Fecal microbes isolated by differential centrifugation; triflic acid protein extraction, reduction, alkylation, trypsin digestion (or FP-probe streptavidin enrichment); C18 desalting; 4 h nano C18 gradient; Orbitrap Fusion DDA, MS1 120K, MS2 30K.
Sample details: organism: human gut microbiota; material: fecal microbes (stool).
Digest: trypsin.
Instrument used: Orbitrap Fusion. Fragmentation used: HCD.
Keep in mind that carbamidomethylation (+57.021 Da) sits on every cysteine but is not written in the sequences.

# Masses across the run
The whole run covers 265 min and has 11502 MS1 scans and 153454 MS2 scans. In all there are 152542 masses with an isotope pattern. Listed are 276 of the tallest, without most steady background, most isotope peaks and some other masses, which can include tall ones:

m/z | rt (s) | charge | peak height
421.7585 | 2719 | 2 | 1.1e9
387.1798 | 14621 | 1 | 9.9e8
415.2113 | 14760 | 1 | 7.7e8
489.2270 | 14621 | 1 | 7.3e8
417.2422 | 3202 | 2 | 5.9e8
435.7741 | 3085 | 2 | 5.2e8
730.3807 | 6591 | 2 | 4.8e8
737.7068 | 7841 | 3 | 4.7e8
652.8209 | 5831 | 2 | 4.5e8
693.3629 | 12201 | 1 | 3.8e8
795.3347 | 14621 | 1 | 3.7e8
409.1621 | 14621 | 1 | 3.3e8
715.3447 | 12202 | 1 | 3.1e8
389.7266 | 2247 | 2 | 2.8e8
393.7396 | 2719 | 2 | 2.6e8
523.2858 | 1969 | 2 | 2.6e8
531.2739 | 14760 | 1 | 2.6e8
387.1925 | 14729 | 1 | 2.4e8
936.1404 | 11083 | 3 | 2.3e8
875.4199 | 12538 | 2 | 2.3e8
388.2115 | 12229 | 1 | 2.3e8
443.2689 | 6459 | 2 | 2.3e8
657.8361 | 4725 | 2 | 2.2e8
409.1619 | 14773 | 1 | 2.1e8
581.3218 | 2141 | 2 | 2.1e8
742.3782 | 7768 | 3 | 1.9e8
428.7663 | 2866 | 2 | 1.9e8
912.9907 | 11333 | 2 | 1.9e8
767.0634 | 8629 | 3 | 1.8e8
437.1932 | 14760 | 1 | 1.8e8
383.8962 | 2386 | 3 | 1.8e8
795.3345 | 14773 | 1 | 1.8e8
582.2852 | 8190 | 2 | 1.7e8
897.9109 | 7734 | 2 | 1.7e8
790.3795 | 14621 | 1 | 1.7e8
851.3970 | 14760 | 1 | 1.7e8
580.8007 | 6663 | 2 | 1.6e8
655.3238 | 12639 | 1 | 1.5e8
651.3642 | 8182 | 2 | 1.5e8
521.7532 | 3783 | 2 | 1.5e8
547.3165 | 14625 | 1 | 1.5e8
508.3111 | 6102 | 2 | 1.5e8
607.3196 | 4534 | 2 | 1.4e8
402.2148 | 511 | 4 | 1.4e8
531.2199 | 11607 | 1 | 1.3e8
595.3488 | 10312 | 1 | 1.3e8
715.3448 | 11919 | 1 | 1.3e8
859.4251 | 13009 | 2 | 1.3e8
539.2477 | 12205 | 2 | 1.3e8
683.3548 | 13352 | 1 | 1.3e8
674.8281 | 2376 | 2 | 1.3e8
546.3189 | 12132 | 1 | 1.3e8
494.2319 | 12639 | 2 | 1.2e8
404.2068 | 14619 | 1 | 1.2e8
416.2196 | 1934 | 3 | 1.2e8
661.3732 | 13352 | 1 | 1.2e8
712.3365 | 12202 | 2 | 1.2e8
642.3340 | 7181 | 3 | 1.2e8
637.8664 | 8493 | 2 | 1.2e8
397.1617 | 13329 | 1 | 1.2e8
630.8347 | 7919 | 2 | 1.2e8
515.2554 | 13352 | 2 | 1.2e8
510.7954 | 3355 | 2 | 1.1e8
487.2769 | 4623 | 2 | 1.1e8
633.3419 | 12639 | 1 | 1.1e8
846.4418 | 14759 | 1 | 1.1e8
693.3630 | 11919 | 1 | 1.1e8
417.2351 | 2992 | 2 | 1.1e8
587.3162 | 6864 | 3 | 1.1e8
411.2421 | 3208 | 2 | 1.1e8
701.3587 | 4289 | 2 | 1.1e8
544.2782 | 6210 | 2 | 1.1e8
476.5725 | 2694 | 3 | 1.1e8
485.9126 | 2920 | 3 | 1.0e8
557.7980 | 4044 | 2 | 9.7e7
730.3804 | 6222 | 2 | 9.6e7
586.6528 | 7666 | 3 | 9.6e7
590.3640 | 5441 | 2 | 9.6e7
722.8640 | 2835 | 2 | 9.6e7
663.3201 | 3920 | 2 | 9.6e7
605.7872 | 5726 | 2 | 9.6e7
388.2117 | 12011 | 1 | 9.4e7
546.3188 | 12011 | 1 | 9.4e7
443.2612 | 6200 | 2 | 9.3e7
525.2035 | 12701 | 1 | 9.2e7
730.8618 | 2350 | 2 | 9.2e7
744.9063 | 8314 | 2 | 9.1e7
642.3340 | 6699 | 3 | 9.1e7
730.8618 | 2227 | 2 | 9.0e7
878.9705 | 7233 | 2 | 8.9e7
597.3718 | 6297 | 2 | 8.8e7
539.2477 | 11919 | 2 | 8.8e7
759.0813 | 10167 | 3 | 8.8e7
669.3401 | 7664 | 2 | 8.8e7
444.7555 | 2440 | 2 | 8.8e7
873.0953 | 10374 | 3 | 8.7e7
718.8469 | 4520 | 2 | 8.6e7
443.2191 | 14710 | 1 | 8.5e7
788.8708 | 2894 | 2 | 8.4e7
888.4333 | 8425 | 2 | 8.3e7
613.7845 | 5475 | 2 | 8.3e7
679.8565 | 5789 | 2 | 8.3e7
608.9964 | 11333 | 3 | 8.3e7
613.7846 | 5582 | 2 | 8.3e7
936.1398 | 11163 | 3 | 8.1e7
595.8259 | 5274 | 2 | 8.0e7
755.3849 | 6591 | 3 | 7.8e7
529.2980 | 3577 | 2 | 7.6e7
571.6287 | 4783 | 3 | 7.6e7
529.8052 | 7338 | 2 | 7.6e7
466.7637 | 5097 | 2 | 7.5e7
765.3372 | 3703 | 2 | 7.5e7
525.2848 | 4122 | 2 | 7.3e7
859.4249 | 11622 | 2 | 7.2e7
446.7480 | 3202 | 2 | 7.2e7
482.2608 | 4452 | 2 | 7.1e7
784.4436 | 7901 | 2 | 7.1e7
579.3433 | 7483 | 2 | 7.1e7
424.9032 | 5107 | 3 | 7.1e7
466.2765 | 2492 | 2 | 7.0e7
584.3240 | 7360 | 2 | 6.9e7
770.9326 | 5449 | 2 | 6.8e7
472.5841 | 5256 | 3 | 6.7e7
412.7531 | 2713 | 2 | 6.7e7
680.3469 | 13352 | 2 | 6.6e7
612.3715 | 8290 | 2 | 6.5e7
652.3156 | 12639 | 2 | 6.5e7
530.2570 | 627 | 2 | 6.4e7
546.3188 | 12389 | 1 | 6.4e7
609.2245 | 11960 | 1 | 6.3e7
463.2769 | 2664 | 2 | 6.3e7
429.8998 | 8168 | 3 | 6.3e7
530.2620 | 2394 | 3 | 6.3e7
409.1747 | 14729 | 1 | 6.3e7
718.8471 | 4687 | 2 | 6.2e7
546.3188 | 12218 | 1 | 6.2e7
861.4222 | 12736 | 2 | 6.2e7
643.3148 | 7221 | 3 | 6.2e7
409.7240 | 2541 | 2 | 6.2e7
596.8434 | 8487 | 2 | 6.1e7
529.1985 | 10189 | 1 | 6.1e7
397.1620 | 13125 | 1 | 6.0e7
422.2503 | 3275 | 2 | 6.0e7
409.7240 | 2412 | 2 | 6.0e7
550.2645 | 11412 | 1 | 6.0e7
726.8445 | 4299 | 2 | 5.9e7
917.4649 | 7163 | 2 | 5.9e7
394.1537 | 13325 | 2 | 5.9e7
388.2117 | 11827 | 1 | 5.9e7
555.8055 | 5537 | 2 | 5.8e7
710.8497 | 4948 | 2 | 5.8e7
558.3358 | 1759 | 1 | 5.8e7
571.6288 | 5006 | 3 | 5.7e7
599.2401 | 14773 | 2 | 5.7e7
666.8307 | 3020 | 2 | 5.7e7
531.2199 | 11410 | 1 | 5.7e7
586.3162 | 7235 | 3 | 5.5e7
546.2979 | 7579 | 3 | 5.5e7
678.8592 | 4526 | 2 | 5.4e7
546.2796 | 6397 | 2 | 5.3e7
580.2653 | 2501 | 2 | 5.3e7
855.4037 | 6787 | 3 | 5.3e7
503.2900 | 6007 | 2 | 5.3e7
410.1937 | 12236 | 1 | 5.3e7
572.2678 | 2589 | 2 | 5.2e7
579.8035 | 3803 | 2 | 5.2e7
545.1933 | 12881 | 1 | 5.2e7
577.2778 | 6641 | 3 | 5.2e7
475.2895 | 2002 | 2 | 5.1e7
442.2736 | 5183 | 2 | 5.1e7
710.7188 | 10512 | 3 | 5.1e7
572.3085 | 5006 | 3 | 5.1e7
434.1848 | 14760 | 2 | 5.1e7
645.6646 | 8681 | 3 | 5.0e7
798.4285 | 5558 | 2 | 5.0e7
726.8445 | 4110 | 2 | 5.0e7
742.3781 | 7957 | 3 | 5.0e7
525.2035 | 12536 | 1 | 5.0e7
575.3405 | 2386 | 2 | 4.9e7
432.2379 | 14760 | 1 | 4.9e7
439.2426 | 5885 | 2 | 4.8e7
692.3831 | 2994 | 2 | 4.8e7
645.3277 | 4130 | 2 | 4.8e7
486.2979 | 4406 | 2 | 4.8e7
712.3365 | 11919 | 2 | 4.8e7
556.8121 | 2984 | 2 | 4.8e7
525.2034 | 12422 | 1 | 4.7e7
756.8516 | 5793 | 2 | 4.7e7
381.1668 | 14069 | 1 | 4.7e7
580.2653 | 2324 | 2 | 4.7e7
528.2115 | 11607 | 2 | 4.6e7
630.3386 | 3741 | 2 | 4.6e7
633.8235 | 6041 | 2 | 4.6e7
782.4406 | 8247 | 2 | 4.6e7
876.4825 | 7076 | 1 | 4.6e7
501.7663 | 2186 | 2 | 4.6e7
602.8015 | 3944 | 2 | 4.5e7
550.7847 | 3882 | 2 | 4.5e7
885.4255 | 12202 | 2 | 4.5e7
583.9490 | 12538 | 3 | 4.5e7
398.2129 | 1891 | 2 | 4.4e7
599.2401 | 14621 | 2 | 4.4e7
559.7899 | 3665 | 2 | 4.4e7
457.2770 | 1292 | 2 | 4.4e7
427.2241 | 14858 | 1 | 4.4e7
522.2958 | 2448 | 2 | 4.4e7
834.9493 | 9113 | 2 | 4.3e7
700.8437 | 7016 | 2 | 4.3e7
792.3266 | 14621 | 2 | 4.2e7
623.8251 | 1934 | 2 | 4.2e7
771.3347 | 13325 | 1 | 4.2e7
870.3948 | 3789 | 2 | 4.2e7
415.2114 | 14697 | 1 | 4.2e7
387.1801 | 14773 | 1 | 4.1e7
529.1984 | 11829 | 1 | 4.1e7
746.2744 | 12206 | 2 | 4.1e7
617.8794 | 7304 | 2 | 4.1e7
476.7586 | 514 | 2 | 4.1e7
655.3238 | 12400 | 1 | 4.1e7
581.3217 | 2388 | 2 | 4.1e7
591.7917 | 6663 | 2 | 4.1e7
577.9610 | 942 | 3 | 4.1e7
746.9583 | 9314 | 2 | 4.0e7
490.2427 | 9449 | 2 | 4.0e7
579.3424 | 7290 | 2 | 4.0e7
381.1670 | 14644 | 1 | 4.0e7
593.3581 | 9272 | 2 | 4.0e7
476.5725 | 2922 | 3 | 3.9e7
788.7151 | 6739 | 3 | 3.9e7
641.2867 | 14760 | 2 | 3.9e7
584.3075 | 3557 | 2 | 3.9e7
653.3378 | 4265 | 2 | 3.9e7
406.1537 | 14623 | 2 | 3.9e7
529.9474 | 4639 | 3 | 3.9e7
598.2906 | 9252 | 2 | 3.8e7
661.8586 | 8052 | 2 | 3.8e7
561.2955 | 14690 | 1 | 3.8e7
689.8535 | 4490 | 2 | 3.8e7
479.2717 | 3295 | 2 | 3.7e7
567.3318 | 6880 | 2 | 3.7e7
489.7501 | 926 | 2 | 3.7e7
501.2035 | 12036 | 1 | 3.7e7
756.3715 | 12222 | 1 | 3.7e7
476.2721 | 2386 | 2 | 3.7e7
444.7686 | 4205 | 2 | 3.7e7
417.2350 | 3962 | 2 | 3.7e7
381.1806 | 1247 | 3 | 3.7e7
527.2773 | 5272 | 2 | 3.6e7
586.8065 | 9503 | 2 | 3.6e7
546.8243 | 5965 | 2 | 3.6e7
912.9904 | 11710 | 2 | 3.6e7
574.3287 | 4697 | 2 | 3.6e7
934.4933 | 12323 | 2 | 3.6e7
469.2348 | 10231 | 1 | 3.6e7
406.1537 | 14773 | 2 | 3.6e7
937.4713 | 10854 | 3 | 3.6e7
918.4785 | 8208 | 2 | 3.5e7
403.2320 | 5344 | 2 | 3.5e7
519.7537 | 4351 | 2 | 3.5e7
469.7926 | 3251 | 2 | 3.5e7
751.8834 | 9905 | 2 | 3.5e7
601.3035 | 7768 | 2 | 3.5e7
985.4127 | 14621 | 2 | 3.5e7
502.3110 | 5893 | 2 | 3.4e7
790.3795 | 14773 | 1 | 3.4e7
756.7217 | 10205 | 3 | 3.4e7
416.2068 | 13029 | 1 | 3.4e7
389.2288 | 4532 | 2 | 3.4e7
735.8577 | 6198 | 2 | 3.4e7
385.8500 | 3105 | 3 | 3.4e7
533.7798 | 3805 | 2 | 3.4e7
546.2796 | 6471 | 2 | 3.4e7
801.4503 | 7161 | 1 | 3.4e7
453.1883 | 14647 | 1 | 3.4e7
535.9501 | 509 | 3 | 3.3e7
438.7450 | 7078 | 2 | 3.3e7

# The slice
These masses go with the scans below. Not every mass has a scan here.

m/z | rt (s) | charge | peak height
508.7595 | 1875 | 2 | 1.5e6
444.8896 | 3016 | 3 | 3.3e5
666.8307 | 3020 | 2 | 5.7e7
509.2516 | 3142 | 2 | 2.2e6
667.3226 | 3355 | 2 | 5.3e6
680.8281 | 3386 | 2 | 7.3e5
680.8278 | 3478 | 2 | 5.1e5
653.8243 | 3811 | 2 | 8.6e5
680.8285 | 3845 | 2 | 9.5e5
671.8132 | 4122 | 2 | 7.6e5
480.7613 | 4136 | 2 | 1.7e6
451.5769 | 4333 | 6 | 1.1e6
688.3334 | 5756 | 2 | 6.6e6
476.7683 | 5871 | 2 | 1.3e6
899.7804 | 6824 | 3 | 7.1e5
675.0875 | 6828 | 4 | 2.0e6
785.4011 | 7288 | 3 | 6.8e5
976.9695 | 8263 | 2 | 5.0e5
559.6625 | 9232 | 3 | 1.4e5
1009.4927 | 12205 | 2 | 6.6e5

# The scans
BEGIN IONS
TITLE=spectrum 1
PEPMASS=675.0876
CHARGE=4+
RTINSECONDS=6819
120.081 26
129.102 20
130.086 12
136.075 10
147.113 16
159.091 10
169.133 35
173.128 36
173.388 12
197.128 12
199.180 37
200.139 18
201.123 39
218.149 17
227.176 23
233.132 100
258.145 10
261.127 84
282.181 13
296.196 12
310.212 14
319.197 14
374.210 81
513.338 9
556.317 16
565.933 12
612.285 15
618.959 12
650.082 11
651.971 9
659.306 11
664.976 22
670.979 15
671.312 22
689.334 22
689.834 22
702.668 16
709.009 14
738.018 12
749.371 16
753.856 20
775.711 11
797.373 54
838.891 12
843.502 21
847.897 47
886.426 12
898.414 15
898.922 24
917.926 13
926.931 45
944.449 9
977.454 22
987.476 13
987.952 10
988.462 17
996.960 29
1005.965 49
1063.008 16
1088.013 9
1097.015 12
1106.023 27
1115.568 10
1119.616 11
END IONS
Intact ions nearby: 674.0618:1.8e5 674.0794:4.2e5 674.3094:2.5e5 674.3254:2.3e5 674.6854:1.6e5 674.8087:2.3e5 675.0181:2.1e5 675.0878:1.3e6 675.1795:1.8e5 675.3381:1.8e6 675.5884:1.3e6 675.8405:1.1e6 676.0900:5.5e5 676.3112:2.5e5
Interpreted peaks: 147.113 y1, 218.149 y2, 319.197 y3, 749.371 y7, 886.426 y8, 987.476 y9, 1115.568 y10, 689.334 y12(2+), 753.856 y13(2+), 797.373 y14(2+), 847.897 y15(2+), 898.414 y16(2+), 926.931 y17(2+), 977.454 y18(2+), 651.971 y18(3+), 1005.965 y19(2+), 670.979 y19(3+), 1106.023 y21(2+), 261.127 b2, 374.210 b3, 129.102 y1-H2O, 130.086 y1-NH3, 200.139 y2-H2O, 201.123 y2-NH3, 838.891 y15-H2O(2+), 917.926 y17-H2O(2+), 996.960 y19-H2O(2+), 1097.015 y21-H2O(2+), 197.128 b2-CH4SO, 310.212 b3-CH4SO, 556.317 b5-H2O, 233.132 a2, 199.180 internal LL-CO, 227.176 internal LL, 258.145 internal SLG, 120.081 imm(F), 671.312 y19(3+) 13C, 689.834 y12(2+) 13C, 898.922 y16(2+) 13C
Best hit: M(+15.99)LLLSLGTGTTSEFDKTHTAEETAK
Reliability: almost certain

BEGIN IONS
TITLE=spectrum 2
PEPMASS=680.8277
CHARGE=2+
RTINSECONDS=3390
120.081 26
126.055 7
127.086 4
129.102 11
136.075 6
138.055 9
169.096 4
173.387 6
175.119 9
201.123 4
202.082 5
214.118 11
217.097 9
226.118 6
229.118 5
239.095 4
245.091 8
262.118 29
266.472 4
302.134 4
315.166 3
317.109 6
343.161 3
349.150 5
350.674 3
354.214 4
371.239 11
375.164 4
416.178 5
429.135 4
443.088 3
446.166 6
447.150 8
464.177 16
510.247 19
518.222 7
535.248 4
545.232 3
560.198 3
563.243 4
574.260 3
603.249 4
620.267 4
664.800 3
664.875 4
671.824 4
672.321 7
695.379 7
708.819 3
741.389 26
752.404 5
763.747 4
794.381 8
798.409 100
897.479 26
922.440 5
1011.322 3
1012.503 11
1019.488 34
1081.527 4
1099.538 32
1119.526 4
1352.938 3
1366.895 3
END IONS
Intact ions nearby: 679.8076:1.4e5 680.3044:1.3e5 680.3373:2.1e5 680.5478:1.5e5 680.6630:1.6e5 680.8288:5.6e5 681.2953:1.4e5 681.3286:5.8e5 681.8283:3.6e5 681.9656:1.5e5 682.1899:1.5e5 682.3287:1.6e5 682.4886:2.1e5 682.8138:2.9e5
Interpreted peaks: 175.119 y1, 371.239 y3, 741.389 y7, 798.409 y8, 897.479 y9, 1012.503 y10, 1099.538 y11, 262.118 b2, 349.150 b3, 464.177 b4, 563.243 b5, 620.267 b6, 354.214 y3-NH3, 1081.527 y11-H2O, 245.091 b2-NH3, 446.166 b4-H2O, 447.150 b4-NH3, 545.232 b5-H2O, 535.248 a5, 671.824 p-H2O(2+), 202.082 internal NS, 302.134 internal SDV, 317.109 internal NSD, 416.178 internal NSDV, 120.081 imm(F)
Best hit: FNSDVGPS(+27.99)GTPVR
Reliability: about even
Other contenders: FNSDVGPSGT(+27.99)PVR [less likely]
The site of the modification is ambiguous.

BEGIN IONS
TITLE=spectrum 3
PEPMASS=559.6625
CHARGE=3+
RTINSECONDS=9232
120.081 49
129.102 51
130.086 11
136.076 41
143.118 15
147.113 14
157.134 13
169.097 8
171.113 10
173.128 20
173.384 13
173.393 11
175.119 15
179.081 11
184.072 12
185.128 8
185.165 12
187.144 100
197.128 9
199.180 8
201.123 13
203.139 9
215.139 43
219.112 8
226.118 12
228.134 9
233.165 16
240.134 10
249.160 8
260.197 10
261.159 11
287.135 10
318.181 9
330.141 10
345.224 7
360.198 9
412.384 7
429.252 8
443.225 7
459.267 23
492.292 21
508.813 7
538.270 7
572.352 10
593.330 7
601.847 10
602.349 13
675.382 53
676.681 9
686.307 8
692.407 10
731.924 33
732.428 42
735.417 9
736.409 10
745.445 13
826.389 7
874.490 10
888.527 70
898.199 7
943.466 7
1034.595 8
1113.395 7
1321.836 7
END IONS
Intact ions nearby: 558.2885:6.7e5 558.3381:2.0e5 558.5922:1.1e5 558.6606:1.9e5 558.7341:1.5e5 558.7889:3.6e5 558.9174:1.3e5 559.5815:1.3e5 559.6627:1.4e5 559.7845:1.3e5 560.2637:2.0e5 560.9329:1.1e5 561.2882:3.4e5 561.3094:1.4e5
Interpreted peaks: -
Best hit: unidentified

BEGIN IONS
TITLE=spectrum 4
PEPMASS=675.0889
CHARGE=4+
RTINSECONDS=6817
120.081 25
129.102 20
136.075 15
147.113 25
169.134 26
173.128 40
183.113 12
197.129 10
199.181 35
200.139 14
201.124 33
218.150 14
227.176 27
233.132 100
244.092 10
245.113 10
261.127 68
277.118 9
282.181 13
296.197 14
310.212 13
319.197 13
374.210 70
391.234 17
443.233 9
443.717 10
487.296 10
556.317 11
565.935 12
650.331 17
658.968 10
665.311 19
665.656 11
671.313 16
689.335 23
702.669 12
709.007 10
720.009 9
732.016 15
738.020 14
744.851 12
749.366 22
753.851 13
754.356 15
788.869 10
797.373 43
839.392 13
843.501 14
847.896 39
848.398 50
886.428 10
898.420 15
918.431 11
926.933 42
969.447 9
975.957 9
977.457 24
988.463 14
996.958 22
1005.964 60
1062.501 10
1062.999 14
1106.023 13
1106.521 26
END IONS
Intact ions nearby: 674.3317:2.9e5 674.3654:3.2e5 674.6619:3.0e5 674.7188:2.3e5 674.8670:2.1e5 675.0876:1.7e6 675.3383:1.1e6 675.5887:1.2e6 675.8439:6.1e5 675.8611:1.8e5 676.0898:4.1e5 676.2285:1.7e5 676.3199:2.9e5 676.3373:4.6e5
Same precursor as scan 1 and at about the same time. The peaks in common include that scan's y13(2+), y14(2+), y15(2+), y16(2+), y17(2+), y18(2+), y19(2+) and y21(2+).
Interpreted peaks: 147.113 y1, 218.150 y2, 319.197 y3, 749.366 y7, 886.428 y8, 443.717 y8(2+), 689.335 y12(2+), 753.851 y13(2+), 797.373 y14(2+), 847.896 y15(2+), 898.420 y16(2+), 926.933 y17(2+), 977.457 y18(2+), 1005.964 y19(2+), 1062.501 y20(2+), 1106.023 y21(2+), 261.127 b2, 374.210 b3, 487.296 b4, 650.331 b18(3+), 129.102 y1-H2O, 200.139 y2-H2O, 201.124 y2-NH3, 744.851 y13-H2O(2+), 996.958 y19-H2O(2+), 197.129 b2-CH4SO, 310.212 b3-CH4SO, 556.317 b5-H2O, 233.132 a2, 199.181 internal LL-CO, 227.176 internal LL, 277.118 internal EF, 120.081 imm(F), 754.356 y13(2+) 13C, 848.398 y15(2+) 13C, 1062.999 y20(2+) 13C, 1106.521 y21(2+) 13C
Best hit: M(+15.99)LLLSLGTGTTSEFDKTHTAEETAK
Reliability: almost certain

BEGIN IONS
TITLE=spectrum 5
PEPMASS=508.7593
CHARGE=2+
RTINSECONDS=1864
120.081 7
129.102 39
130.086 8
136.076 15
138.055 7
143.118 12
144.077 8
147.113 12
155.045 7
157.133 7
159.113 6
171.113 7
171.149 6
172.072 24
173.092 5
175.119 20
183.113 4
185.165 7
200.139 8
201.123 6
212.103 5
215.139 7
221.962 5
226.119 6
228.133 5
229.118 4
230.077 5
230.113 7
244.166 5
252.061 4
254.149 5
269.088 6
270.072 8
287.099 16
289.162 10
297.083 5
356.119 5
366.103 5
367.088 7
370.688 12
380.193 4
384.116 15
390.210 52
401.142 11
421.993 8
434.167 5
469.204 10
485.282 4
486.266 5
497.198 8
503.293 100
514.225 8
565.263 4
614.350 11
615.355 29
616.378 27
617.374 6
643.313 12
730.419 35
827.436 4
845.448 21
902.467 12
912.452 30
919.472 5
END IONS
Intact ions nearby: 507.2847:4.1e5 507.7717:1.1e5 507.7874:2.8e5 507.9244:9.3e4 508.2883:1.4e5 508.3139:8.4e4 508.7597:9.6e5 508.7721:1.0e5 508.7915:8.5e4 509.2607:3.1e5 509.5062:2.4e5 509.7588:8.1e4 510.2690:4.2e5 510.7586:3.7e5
Interpreted peaks: 175.119 y1, 289.162 y2, 390.210 y3, 503.293 y4, 616.378 y5, 730.419 y6, 845.448 y7, 902.467 y8, 172.072 b2, 287.099 b3, 401.142 b4, 514.225 b5, 485.282 y4-H2O, 486.266 y4-NH3, 827.436 y7-H2O, 155.045 b2-NH3, 269.088 b3-H2O, 270.072 b3-NH3, 384.116 b4-NH3, 497.198 b5-NH3, 144.077 a2, 200.139 internal NI-CO, 215.139 internal LT, 228.133 internal NI, 230.077 internal DN
Best hit: NGDNILTNR
Reliability: almost certain

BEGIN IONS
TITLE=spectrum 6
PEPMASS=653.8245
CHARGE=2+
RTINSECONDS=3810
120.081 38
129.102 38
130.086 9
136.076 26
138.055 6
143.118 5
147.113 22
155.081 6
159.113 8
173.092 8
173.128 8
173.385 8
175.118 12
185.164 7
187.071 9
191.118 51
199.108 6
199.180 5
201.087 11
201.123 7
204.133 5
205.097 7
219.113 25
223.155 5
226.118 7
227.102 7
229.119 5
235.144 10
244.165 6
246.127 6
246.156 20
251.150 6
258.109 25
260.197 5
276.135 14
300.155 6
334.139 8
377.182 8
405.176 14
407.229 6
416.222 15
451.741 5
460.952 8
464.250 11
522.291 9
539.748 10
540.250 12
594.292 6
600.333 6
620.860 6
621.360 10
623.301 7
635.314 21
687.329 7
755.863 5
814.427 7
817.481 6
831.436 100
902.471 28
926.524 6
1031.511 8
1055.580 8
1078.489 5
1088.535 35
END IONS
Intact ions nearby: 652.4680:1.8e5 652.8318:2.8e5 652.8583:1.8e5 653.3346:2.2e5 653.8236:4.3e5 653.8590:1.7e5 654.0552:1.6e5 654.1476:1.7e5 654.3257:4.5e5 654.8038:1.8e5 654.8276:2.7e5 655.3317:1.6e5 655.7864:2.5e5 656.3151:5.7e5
Interpreted peaks: 147.113 y1, 407.229 y3, 464.250 y4, 635.314 y6, 831.436 y8, 416.222 y8(2+), 902.471 y9, 451.741 y9(2+), 1031.511 y10, 1088.535 y11, 219.113 b2, 276.135 b3, 405.176 b4, 129.102 y1-H2O, 130.086 y1-NH3, 191.118 a2, 377.182 a4, 155.081 internal GP, 173.092 internal EA-CO, 187.071 internal GE, 201.087 internal EA, 205.097 internal FG, 258.109 internal GEA, 334.139 internal FGE, 120.081 imm(F), 136.076 imm(Y)
Best hit: AFGEAPVGNGPYK
Reliability: almost certain

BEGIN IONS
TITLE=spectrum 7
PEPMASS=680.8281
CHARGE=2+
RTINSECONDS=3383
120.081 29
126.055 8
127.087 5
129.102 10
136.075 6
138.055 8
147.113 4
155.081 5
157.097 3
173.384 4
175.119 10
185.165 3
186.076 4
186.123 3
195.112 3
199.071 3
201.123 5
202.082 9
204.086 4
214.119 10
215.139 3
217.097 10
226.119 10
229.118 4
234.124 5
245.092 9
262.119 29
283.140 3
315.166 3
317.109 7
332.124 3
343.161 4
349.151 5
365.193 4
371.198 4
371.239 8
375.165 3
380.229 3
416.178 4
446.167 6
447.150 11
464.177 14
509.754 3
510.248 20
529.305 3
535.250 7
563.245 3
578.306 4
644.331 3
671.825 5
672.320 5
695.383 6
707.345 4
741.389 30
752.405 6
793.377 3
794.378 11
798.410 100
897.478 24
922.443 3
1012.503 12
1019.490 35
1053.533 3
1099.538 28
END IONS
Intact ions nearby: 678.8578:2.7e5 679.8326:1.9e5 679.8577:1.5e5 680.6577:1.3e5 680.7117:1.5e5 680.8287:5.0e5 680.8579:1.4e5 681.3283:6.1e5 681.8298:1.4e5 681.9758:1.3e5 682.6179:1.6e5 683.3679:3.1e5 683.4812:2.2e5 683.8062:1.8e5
Interpreted peaks: 175.119 y1, 371.239 y3, 529.305 y5, 644.331 y6, 741.389 y7, 371.198 y7(2+), 798.410 y8, 897.478 y9, 1012.503 y10, 1099.538 y11, 262.119 b2, 349.151 b3, 464.177 b4, 563.245 b5, 245.092 b2-NH3, 332.124 b3-NH3, 446.167 b4-H2O, 447.150 b4-NH3, 234.124 a2, 535.250 a5, 671.825 p-H2O(2+), 672.320 p-NH3(2+), 127.087 internal GP-CO, 129.102 internal VG-CO, 155.081 internal GP, 157.097 internal VG, 202.082 internal NS, 317.109 internal NSD, 416.178 internal NSDV, 120.081 imm(F)
Best hit: FNSDVGPS(+27.99)GTPVR
Reliability: highly likely
Other contenders: FNSDVGPSGT(+27.99)PVR [less likely]
The site of the modification is ambiguous.

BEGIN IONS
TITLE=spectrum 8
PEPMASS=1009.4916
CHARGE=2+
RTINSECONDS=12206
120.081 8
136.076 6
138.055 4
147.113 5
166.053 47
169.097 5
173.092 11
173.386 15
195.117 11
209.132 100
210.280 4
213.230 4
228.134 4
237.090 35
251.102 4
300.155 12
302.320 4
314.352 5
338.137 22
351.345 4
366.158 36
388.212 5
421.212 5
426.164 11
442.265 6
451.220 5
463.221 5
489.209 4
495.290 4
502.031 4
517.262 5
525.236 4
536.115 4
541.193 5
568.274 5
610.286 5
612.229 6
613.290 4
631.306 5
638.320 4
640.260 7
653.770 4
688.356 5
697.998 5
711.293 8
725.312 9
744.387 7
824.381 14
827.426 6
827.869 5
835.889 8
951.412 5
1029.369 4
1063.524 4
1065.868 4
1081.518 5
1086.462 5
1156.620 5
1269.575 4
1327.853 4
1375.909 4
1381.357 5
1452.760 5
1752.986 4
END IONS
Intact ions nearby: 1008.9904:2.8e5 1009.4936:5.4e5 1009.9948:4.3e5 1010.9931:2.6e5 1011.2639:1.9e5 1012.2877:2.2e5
Interpreted peaks: 166.053 y1, 237.090 y2, 338.137 y3, 451.220 y4, 1081.518 y12, 300.155 b3, 463.221 b4, 610.286 b5, 725.312 b6, 824.381 b7, 173.092 y2-CH4SO, 228.134 internal IGG, 426.164 internal DYF, 525.236 internal YFDV, 541.193 internal DYFD, 120.081 imm(F), 136.076 imm(Y)
Best hit: LADYFDVIGGTSTGGLLTAM(+15.99)
Reliability: almost certain

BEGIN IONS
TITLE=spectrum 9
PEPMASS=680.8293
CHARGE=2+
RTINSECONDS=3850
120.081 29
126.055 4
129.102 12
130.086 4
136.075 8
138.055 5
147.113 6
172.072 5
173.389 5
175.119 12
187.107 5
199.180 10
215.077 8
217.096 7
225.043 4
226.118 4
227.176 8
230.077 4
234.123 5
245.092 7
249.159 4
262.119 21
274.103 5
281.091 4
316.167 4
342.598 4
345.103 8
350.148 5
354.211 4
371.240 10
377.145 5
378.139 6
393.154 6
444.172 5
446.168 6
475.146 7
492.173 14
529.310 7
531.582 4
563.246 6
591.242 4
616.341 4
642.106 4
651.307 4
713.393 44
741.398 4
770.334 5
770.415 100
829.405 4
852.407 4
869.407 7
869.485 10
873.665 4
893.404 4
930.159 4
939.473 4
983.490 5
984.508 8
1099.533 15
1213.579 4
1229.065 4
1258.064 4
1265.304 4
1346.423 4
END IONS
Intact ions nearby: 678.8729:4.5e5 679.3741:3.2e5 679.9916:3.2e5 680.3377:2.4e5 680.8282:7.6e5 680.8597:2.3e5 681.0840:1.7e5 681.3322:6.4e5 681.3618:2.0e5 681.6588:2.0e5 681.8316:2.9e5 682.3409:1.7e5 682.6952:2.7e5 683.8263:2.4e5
Same precursor as scan 7, but 8 min later. A modification may sit on another residue here, which would move the fragments between the two sites. Recurring here: that scan's b2, y1, y3, y5 and y11.
Interpreted peaks: 175.119 y1, 371.240 y3, 529.310 y5, 616.341 y6, 713.393 y7, 770.415 y8, 869.485 y9, 984.508 y10, 1099.533 y11, 1213.579 y12, 262.119 b2, 377.145 b3, 492.173 b4, 591.242 b5, 354.211 y3-NH3, 245.092 b2-NH3, 475.146 b4-NH3, 234.123 a2, 563.246 a5, 230.077 internal NS(+27.99), 345.103 internal NS(+27.99)D, 444.172 internal NS(+27.99)DV, 120.081 imm(F)
Best hit: FNS(+27.99)DVGPSGTPVR
Reliability: highly likely

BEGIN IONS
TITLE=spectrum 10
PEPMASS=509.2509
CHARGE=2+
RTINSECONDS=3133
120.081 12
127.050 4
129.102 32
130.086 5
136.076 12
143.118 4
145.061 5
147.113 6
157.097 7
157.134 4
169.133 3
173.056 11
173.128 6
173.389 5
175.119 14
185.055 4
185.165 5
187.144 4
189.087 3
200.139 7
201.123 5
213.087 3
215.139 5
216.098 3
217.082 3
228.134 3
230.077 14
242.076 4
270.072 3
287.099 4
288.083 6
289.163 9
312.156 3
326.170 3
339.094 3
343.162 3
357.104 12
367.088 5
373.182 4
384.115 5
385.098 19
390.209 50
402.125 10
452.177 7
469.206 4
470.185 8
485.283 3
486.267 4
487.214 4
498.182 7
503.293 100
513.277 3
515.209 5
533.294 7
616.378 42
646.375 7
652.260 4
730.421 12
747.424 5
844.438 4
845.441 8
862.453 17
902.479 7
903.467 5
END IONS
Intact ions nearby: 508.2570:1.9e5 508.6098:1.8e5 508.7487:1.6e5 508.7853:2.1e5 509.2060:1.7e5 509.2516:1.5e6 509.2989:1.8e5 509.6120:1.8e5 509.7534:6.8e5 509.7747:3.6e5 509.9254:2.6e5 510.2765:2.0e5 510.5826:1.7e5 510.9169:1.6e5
Compared with scan 5, the neutral mass is about 0.98 Da heavier. Shared peaks include that scan's y1, y2, y3, y4, y5, y6 and y7. Shifted by that mass: scan 5's b2 to 173.056, b3 to 288.083, b4 to 402.125, b5 to 515.209.
Interpreted peaks: 175.119 y1, 289.163 y2, 390.209 y3, 503.293 y4, 616.378 y5, 730.421 y6, 845.441 y7, 173.056 b2, 288.083 b3, 402.125 b4, 515.209 b5, 373.182 y3-NH3, 485.283 y4-H2O, 486.267 y4-NH3, 270.072 b3-H2O, 384.115 b4-H2O, 385.098 b4-NH3, 498.182 b5-NH3, 145.061 a2, 487.214 a5, 187.144 internal LT-CO, 200.139 internal NI-CO, 215.139 internal LT, 216.098 internal TN, 228.134 internal NI, 230.077 internal DN, 287.099 internal GDN, 343.162 internal DNI
Best hit: N(+0.98)GDNILTNR
Reliability: almost certain

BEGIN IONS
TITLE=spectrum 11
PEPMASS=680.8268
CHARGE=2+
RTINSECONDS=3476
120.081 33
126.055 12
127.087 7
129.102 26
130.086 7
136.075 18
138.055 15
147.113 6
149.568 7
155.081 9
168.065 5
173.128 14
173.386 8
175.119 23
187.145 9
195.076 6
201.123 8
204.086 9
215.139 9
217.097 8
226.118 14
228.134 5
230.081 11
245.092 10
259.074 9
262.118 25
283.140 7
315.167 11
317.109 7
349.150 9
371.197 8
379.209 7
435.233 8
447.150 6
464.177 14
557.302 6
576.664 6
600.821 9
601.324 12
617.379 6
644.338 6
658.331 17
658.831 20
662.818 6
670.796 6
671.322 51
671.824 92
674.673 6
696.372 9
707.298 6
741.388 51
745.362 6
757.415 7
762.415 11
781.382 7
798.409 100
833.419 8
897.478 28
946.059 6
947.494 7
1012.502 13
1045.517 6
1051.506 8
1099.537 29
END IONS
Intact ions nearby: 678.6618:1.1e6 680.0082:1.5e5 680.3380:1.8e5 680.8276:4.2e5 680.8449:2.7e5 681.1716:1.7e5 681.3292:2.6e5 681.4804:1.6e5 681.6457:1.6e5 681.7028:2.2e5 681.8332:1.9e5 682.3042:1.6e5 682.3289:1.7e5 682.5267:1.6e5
Same precursor as scan 7, but 2 min later. A modification may sit on another residue here, which would move the fragments between the two sites. Shared peaks include that scan's y1, y6, y7, y7(2+), y8, y9, y10 and y11.
Interpreted peaks: 175.119 y1, 557.302 y5, 644.338 y6, 741.388 y7, 371.197 y7(2+), 798.409 y8, 897.478 y9, 1012.502 y10, 1099.537 y11, 262.118 b2, 349.150 b3, 464.177 b4, 781.382 y8-NH3, 245.092 b2-NH3, 447.150 b4-NH3, 671.824 p-H2O(2+), 127.087 internal GP-CO, 155.081 internal GP, 317.109 internal NSD, 120.081 imm(F)
Best hit: FNSDVGPSGT(+27.99)PVR
Reliability: more likely than not
Other contenders: FNSDVGPS(+27.99)GTPVR [less likely]
The site of the modification is ambiguous.

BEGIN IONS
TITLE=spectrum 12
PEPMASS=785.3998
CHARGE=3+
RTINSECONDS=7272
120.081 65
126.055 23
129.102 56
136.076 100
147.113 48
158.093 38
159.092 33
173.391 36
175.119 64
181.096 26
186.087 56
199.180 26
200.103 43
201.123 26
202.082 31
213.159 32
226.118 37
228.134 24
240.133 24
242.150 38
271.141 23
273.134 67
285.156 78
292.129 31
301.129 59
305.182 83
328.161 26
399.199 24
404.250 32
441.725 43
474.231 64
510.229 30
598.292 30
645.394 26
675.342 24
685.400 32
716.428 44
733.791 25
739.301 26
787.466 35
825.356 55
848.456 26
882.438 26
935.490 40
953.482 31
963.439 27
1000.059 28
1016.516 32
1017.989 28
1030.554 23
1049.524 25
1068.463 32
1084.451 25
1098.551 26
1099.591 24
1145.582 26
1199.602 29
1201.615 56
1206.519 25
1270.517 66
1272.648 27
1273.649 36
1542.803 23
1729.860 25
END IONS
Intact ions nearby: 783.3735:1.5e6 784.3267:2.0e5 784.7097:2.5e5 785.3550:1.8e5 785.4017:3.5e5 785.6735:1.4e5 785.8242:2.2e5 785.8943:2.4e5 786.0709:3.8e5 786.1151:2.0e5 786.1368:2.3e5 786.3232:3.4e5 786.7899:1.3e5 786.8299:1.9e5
Interpreted peaks: 147.113 y1, 305.182 y3, 404.250 y4, 645.394 y6, 716.428 y7, 787.466 y8, 1030.554 y10, 1201.615 y12, 1272.648 y13, 186.087 b2, 285.156 b3, 882.438 b9, 953.482 b10, 129.102 y1-H2O, 201.123 y2-NH3, 158.093 a2, 242.150 internal AVA, 271.141 internal AQA, 328.161 internal QAQ, 399.199 internal AQAQ, 1273.649 y13 13C
Best hit: NAVAQAQQAAQAGNDQAAQLVSAK at M+1
Reliability: almost certain

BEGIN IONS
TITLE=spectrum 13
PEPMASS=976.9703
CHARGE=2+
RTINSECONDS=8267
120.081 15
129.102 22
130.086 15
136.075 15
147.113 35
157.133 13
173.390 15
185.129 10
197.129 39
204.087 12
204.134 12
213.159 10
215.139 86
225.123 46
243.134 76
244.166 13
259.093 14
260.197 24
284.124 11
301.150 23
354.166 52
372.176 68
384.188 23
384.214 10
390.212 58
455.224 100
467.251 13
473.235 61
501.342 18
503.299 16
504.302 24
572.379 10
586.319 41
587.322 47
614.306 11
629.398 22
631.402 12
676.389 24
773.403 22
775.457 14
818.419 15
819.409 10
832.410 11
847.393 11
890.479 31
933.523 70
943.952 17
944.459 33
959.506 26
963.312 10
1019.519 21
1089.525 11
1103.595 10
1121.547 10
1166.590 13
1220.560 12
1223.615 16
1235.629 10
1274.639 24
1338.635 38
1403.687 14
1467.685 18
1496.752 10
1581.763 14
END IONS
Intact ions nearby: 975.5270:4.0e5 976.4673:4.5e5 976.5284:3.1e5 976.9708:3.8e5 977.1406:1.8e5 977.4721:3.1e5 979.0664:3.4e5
Interpreted peaks: 147.113 y1, 1223.615 y11, 1338.635 y12, 1467.685 y13, 243.134 b2, 372.176 b3, 614.306 b5, 129.102 y1-H2O, 130.086 y1-NH3, 225.123 b2-H2O, 354.166 b3-H2O, 467.251 b4-H2O, 215.139 a2, 120.081 imm(F)
Best hit: EIELEDSFENMGAQLVK at M+1
Reliability: highly likely

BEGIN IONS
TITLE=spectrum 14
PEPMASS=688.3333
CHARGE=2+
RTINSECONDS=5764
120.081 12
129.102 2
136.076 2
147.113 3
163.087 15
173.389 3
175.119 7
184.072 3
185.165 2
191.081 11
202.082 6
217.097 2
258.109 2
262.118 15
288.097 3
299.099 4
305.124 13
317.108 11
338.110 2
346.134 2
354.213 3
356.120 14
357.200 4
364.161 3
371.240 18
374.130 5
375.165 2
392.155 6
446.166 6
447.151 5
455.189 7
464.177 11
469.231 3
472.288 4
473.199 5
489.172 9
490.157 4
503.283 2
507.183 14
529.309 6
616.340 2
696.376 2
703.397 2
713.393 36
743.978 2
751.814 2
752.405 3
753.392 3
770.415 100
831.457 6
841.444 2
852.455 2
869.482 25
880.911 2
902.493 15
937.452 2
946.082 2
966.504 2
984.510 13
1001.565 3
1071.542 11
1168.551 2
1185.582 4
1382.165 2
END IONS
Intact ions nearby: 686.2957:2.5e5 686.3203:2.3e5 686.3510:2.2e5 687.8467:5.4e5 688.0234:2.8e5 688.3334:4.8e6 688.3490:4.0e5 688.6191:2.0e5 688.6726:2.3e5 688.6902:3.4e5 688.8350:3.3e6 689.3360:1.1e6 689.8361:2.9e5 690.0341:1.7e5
Compared with scan 9, the neutral mass is about 15.01 Da heavier. The peaks in common include that scan's y1, y3, y5, y6, y7, y8, y9 and y10. Shifted by that mass: scan 9's b3 to 392.155, b4 to 507.183.
Interpreted peaks: 175.119 y1, 371.240 y3, 472.288 y4, 529.309 y5, 616.340 y6, 713.393 y7, 357.200 y7(2+), 770.415 y8, 869.482 y9, 984.510 y10, 1071.542 y11, 1185.582 y12, 191.081 b1, 305.124 b2, 392.155 b3, 507.183 b4, 354.213 y3-NH3, 752.405 y8-H2O, 753.392 y8-NH3, 852.455 y9-NH3, 966.504 y10-H2O, 1168.551 y12-NH3, 288.097 b2-NH3, 489.172 b4-H2O, 490.157 b4-NH3, 163.087 a1, 364.161 a3, 184.072 internal NS-H2O, 202.082 internal NS, 299.099 internal NSD-H2O, 317.108 internal NSD, 120.081 imm(F)
Best hit: (+43.01)-FNSDVGPSGTPVR
Reliability: highly likely

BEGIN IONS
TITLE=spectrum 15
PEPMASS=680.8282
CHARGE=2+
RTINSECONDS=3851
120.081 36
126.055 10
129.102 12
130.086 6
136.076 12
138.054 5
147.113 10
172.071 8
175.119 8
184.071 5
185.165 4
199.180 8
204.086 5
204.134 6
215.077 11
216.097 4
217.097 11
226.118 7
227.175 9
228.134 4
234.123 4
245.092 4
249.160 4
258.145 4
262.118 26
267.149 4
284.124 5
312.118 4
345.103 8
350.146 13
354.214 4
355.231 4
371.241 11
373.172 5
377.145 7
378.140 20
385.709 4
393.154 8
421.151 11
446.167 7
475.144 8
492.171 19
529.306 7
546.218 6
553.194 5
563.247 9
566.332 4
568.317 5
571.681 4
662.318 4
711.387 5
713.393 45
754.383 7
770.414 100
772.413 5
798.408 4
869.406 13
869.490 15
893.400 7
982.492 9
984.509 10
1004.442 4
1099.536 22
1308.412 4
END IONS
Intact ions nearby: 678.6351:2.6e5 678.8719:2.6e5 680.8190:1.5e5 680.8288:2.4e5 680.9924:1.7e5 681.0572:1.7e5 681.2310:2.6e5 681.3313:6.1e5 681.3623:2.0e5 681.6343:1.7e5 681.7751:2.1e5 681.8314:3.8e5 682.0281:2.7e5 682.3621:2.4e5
Same precursor as scan 7, but 8 min later. A modification may sit on another residue here, which would move the fragments between the two sites. Recurring here: scan 7's b2, y1, y3, y5 and y11.
Interpreted peaks: 175.119 y1, 371.241 y3, 529.306 y5, 713.393 y7, 770.414 y8, 385.709 y8(2+), 869.490 y9, 984.509 y10, 1099.536 y11, 262.118 b2, 377.145 b3, 492.171 b4, 354.214 y3-NH3, 245.092 b2-NH3, 475.144 b4-NH3, 234.123 a2, 345.103 internal NS(+27.99)D, 120.081 imm(F)
Best hit: FNS(+27.99)DVGPSGTPVR
Reliability: highly likely

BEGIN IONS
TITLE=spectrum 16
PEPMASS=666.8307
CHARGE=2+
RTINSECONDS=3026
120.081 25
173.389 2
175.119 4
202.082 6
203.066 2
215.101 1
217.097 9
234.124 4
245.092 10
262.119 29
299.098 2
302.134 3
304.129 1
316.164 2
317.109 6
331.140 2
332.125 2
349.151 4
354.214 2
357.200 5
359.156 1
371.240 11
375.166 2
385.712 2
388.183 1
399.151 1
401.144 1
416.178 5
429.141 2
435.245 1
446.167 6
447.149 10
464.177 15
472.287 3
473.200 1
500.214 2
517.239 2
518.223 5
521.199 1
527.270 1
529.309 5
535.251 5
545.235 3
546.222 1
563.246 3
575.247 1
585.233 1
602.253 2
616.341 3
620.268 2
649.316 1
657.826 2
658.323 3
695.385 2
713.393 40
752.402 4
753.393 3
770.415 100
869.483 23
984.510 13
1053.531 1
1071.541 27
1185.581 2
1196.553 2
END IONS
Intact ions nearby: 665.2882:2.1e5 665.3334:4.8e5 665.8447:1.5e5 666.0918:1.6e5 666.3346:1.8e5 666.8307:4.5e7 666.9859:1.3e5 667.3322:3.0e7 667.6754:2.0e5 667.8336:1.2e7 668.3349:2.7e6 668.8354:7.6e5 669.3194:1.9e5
Compared with scan 7, the neutral mass is about 27.99 Da lighter. Recurring here: that scan's b2, b3, b4, b5, y1, y3 and y5. Moved by the same mass, divided by the ion's charge: that scan's y6 to 616.341, y7 to 713.393, y7(2+) to 357.200, y8 to 770.415, y9 to 869.483.
Interpreted peaks: 175.119 y1, 371.240 y3, 472.287 y4, 529.309 y5, 616.341 y6, 713.393 y7, 357.200 y7(2+), 770.415 y8, 385.712 y8(2+), 869.483 y9, 435.245 y9(2+), 984.510 y10, 1071.541 y11, 1185.581 y12, 262.119 b2, 349.151 b3, 464.177 b4, 563.246 b5, 620.268 b6, 354.214 y3-NH3, 695.385 y7-H2O, 752.402 y8-H2O, 753.393 y8-NH3, 1053.531 y11-H2O, 527.270 y11-H2O(2+), 245.092 b2-NH3, 331.140 b3-H2O, 332.125 b3-NH3, 446.167 b4-H2O, 447.149 b4-NH3, 545.235 b5-H2O, 546.222 b5-NH3, 602.253 b6-H2O, 234.124 a2, 535.251 a5, 657.826 p-H2O(2+), 658.323 p-NH3(2+), 202.082 internal NS, 203.066 internal SD, 215.101 internal DV, 299.098 internal NSD-H2O, 302.134 internal SDV, 317.109 internal NSD, 359.156 internal SDVG, 416.178 internal NSDV, 120.081 imm(F)
Best hit: FNSDVGPSGTPVR
Reliability: almost certain

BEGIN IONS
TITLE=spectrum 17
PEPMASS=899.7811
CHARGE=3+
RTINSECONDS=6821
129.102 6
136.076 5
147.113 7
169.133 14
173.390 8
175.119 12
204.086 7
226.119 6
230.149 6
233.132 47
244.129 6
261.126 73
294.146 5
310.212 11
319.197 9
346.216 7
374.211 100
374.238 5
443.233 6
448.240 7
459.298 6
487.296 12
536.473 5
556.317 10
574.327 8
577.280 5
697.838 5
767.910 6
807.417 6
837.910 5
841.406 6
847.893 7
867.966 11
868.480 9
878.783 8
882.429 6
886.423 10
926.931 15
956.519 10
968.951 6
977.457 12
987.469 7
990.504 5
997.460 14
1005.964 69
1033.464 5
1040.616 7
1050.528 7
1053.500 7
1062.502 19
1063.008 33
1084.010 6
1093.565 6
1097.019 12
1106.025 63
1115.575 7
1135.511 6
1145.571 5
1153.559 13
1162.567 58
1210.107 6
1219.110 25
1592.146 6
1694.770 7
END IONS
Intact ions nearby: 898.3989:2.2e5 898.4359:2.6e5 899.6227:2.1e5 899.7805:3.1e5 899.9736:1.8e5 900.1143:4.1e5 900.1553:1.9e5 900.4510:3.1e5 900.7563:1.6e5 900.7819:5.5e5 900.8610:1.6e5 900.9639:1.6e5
Same neutral mass as scan 1, at another charge and at about the same time. Shared peaks include that scan's y8, y9, y10, y15(2+), y17(2+), y18(2+), y19(2+) and y21(2+).
Interpreted peaks: 147.113 y1, 319.197 y3, 448.240 y4, 577.280 y5, 886.423 y8, 987.469 y9, 1115.575 y10, 1694.770 y15, 847.893 y15(2+), 926.931 y17(2+), 977.457 y18(2+), 1005.964 y19(2+), 1062.502 y20(2+), 1106.025 y21(2+), 1162.567 y22(2+), 1219.110 y23(2+), 261.126 b2, 374.211 b3, 487.296 b4, 574.327 b5, 129.102 y1-H2O, 968.951 y18-NH3(2+), 997.460 y19-NH3(2+), 1053.500 y20-H2O(2+), 1097.019 y21-H2O(2+), 1153.559 y22-H2O(2+), 1210.107 y23-H2O(2+), 310.212 b3-CH4SO, 556.317 b5-H2O, 233.132 a2, 346.216 a3, 459.298 a4, 230.149 internal KT, 244.129 internal DK, 1063.008 y20(2+) 13C
Best hit: M(+15.99)LLLSLGTGTTSEFDKTHTAEETAK
Reliability: almost certain

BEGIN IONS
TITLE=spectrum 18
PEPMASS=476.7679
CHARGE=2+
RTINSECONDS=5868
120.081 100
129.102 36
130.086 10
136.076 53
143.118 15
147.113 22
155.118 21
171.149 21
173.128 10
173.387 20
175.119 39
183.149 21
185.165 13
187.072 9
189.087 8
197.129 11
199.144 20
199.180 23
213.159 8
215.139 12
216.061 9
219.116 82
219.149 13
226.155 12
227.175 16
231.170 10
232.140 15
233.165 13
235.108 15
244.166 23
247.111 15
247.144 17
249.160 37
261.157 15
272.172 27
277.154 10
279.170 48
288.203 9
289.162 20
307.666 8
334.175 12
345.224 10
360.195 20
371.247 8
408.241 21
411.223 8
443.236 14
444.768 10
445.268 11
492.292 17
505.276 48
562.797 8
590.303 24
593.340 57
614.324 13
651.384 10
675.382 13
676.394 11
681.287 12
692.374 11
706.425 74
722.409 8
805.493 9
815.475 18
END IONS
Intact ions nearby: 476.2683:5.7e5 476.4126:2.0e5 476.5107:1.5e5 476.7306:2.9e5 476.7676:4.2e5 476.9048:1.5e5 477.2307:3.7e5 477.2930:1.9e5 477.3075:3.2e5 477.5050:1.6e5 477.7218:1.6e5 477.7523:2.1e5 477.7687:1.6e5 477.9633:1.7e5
Interpreted peaks: 175.119 y1, 232.140 y2, 345.224 y3, 492.292 y4, 593.340 y5, 706.425 y6, 805.493 y7, 247.111 b2, 360.195 b3, 443.236 b4-H2O, 590.303 b5-H2O, 219.116 a2, 444.768 p-CH4SO(2+), 120.081 imm(F), 445.268 p-CH4SO(2+) 13C
Best hit: M(+15.99)VLTFLGR
Reliability: about even
Other contenders: M(+15.99)VLTFIGR [about even]
These differ only by I and L, which have the same mass.

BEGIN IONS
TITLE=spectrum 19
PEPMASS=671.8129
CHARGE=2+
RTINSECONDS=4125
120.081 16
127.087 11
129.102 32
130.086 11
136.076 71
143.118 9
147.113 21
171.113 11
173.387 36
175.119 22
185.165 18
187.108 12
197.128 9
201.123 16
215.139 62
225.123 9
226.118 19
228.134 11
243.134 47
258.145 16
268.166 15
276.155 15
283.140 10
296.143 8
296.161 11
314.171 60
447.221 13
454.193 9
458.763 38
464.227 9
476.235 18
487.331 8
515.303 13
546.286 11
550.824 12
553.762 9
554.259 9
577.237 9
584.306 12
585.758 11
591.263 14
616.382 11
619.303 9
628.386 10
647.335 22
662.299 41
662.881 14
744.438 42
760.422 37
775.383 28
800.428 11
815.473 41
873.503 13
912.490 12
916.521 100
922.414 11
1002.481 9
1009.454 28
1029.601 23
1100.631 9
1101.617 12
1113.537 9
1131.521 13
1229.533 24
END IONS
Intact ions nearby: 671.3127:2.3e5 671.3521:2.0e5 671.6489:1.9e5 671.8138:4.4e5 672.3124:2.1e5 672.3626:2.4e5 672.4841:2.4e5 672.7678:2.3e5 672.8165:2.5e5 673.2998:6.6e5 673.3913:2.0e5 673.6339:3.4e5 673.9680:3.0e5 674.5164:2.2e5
Interpreted peaks: 147.113 y1, 276.155 y2, 476.235 y4, 591.263 y5, 662.299 y6, 775.383 y7, 922.414 y8, 1009.454 y9, 1229.533 y11, 171.113 b2, 129.102 y1-H2O, 130.086 y1-NH3, 258.145 y2-H2O, 143.118 a2, 136.076 imm(Y)
Best hit: IGYSM(+15.99)IADAEEK
Reliability: almost certain

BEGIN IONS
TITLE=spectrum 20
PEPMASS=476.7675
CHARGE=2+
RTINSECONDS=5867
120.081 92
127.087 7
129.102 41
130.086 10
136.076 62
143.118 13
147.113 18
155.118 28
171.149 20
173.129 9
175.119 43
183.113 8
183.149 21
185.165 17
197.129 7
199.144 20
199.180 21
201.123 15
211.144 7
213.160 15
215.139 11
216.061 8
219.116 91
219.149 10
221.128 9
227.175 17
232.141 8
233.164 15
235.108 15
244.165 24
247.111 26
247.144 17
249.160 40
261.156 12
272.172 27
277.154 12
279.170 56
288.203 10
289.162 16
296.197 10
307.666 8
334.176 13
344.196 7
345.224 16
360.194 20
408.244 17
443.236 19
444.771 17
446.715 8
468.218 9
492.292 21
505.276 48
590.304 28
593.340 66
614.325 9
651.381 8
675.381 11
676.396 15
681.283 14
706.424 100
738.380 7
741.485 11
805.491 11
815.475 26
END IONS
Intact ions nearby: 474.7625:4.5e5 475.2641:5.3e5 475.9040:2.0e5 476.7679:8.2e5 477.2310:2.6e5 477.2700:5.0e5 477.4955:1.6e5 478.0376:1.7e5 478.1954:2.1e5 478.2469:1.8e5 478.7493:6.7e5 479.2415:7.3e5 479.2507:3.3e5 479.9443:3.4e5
Interpreted peaks: 175.119 y1, 232.141 y2, 345.224 y3, 492.292 y4, 593.340 y5, 706.424 y6, 805.491 y7, 247.111 b2, 360.194 b3, 183.113 b2-CH4SO, 296.197 b3-CH4SO, 443.236 b4-H2O, 590.304 b5-H2O, 219.116 a2, 444.771 p-CH4SO(2+), 120.081 imm(F)
Best hit: M(+15.99)VLTFLGR
Reliability: about even
Other contenders: M(+15.99)VLTFIGR [about even]
These differ only by I and L, which have the same mass.

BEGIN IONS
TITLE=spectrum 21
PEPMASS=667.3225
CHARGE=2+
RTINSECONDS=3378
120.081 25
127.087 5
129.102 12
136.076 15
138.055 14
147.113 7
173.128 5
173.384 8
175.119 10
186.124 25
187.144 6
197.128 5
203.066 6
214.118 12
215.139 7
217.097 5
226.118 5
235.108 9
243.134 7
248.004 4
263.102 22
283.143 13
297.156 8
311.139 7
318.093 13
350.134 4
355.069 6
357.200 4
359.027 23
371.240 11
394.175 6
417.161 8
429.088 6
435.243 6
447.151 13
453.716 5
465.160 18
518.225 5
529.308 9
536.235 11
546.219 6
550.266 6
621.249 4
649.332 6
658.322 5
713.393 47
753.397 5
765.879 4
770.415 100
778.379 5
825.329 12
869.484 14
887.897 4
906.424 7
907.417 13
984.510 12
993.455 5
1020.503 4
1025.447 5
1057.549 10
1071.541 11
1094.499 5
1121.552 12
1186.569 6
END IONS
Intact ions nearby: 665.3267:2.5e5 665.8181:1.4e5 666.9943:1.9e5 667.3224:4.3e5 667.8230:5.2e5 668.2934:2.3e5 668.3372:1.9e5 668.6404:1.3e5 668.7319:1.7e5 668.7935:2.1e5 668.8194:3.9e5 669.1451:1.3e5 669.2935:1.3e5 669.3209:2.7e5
Relative to scan 16, the neutral mass is about 0.98 Da heavier. The peaks in common include that scan's y5, y7, y7(2+), y8, y9, y9(2+), y10 and y11. Shifted by that mass: that scan's b2 to 263.102, b3 to 350.134, b4 to 465.160, b6 to 621.249, y12 to 1186.569.
Interpreted peaks: 175.119 y1, 371.240 y3, 529.308 y5, 713.393 y7, 357.200 y7(2+), 770.415 y8, 869.484 y9, 435.243 y9(2+), 984.510 y10, 1071.541 y11, 1186.569 y12, 263.102 b2, 350.134 b3, 465.160 b4, 621.249 b6, 447.151 b4-H2O, 546.219 b5-H2O, 235.108 a2, 658.322 p-H2O(2+), 197.128 internal PV, 203.066 internal N(+0.98)S, 318.093 internal N(+0.98)SD, 417.161 internal N(+0.98)SDV, 120.081 imm(F)
Best hit: FN(+0.98)SDVGPSGTPVR
Reliability: almost certain

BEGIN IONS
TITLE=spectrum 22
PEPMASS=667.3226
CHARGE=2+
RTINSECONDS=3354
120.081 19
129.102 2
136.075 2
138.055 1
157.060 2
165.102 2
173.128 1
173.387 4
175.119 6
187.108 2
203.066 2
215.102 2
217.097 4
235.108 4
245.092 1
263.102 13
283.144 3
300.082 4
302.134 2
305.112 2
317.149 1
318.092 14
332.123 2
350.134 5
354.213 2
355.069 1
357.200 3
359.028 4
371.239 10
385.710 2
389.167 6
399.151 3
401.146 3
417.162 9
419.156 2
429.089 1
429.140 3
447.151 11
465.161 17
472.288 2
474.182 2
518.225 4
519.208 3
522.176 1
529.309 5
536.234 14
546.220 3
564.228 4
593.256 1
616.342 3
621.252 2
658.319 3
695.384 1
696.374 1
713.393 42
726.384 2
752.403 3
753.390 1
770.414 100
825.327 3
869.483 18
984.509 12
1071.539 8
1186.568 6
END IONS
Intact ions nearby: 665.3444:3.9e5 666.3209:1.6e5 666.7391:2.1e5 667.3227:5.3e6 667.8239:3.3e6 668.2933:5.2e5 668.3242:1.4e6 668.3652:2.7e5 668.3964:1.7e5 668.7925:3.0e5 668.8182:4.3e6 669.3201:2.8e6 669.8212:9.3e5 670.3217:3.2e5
Same precursor as scan 21 and at about the same time. The peaks in common include scan 21's y5, y7, y7(2+), y8, y9, y10, y11 and y12.
Interpreted peaks: 175.119 y1, 371.239 y3, 472.288 y4, 529.309 y5, 616.342 y6, 713.393 y7, 357.200 y7(2+), 770.414 y8, 385.710 y8(2+), 869.483 y9, 984.509 y10, 1071.539 y11, 1186.568 y12, 263.102 b2, 350.134 b3, 465.161 b4, 564.228 b5, 621.252 b6, 354.213 y3-NH3, 695.384 y7-H2O, 752.403 y8-H2O, 753.390 y8-NH3, 245.092 b2-H2O, 332.123 b3-H2O, 447.151 b4-H2O, 546.220 b5-H2O, 235.108 a2, 536.234 a5, 593.256 a6, 658.319 p-H2O(2+), 187.108 internal DV-CO, 203.066 internal N(+0.98)S, 215.102 internal DV, 300.082 internal N(+0.98)SD-H2O, 302.134 internal SDV, 318.092 internal N(+0.98)SD, 417.162 internal N(+0.98)SDV, 120.081 imm(F)
Best hit: FN(+0.98)SDVGPSGTPVR
Reliability: almost certain

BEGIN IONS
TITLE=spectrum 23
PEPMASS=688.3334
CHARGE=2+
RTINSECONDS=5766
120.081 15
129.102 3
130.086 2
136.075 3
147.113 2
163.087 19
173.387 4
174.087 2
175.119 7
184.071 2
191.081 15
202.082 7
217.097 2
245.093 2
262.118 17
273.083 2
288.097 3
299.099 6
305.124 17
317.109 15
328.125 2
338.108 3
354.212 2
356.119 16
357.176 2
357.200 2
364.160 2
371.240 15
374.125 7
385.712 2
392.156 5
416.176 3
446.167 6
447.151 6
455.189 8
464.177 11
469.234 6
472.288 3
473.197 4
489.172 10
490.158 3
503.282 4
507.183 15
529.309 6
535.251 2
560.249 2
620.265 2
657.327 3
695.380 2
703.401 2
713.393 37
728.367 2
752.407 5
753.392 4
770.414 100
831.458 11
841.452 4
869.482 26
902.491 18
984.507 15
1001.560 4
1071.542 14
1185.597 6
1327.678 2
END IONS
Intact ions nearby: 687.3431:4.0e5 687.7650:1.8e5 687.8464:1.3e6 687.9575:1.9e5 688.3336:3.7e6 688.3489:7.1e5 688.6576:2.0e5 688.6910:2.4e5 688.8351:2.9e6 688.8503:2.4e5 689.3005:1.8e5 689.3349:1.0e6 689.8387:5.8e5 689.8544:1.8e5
Same precursor as scan 14 and at about the same time. The peaks in common include scan 14's y4, y5, y7, y7(2+), y8, y9, y10 and y11.
Interpreted peaks: 175.119 y1, 371.240 y3, 472.288 y4, 529.309 y5, 713.393 y7, 357.200 y7(2+), 770.414 y8, 385.712 y8(2+), 869.482 y9, 984.507 y10, 1071.542 y11, 191.081 b1, 305.124 b2, 392.156 b3, 507.183 b4, 354.212 y3-NH3, 695.380 y7-H2O, 752.407 y8-H2O, 753.392 y8-NH3, 288.097 b2-NH3, 489.172 b4-H2O, 490.158 b4-NH3, 163.087 a1, 364.160 a3, 174.087 internal NS-CO, 184.071 internal NS-H2O, 202.082 internal NS, 299.099 internal NSD-H2O, 317.109 internal NSD, 416.176 internal NSDV, 120.081 imm(F)
Best hit: (+43.01)-FNSDVGPSGTPVR
Reliability: highly likely

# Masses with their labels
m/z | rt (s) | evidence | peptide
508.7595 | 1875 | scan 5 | NGDNILTNR
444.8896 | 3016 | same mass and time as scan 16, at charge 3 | FNSDVGPSGTPVR
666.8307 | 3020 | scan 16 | FNSDVGPSGTPVR
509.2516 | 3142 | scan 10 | N(+0.98)GDNILTNR
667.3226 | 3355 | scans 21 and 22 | FN(+0.98)SDVGPSGTPVR
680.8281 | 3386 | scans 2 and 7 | FNSDVGPS(+27.99)GTPVR (site uncertain)
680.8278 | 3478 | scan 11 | FNSDVGPSGT(+27.99)PVR (site uncertain)
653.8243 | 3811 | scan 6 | AFGEAPVGNGPYK
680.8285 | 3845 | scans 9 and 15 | FNS(+27.99)DVGPSGTPVR
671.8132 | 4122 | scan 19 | IGYSM(+15.99)IADAEEK
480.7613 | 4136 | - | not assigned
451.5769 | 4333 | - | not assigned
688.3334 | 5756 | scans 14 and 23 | (+43.01)-FNSDVGPSGTPVR
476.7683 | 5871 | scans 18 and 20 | M(+15.99)VLTFLGR (I or L uncertain)
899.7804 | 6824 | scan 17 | M(+15.99)LLLSLGTGTTSEFDKTHTAEETAK
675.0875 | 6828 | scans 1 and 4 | M(+15.99)LLLSLGTGTTSEFDKTHTAEETAK
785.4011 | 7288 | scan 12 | NAVAQAQQAAQAGNDQAAQLVSAK at M+1
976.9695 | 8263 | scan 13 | EIELEDSFENMGAQLVK at M+1
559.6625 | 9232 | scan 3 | not assigned
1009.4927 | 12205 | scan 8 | LADYFDVIGGTSTGGLLTAM(+15.99)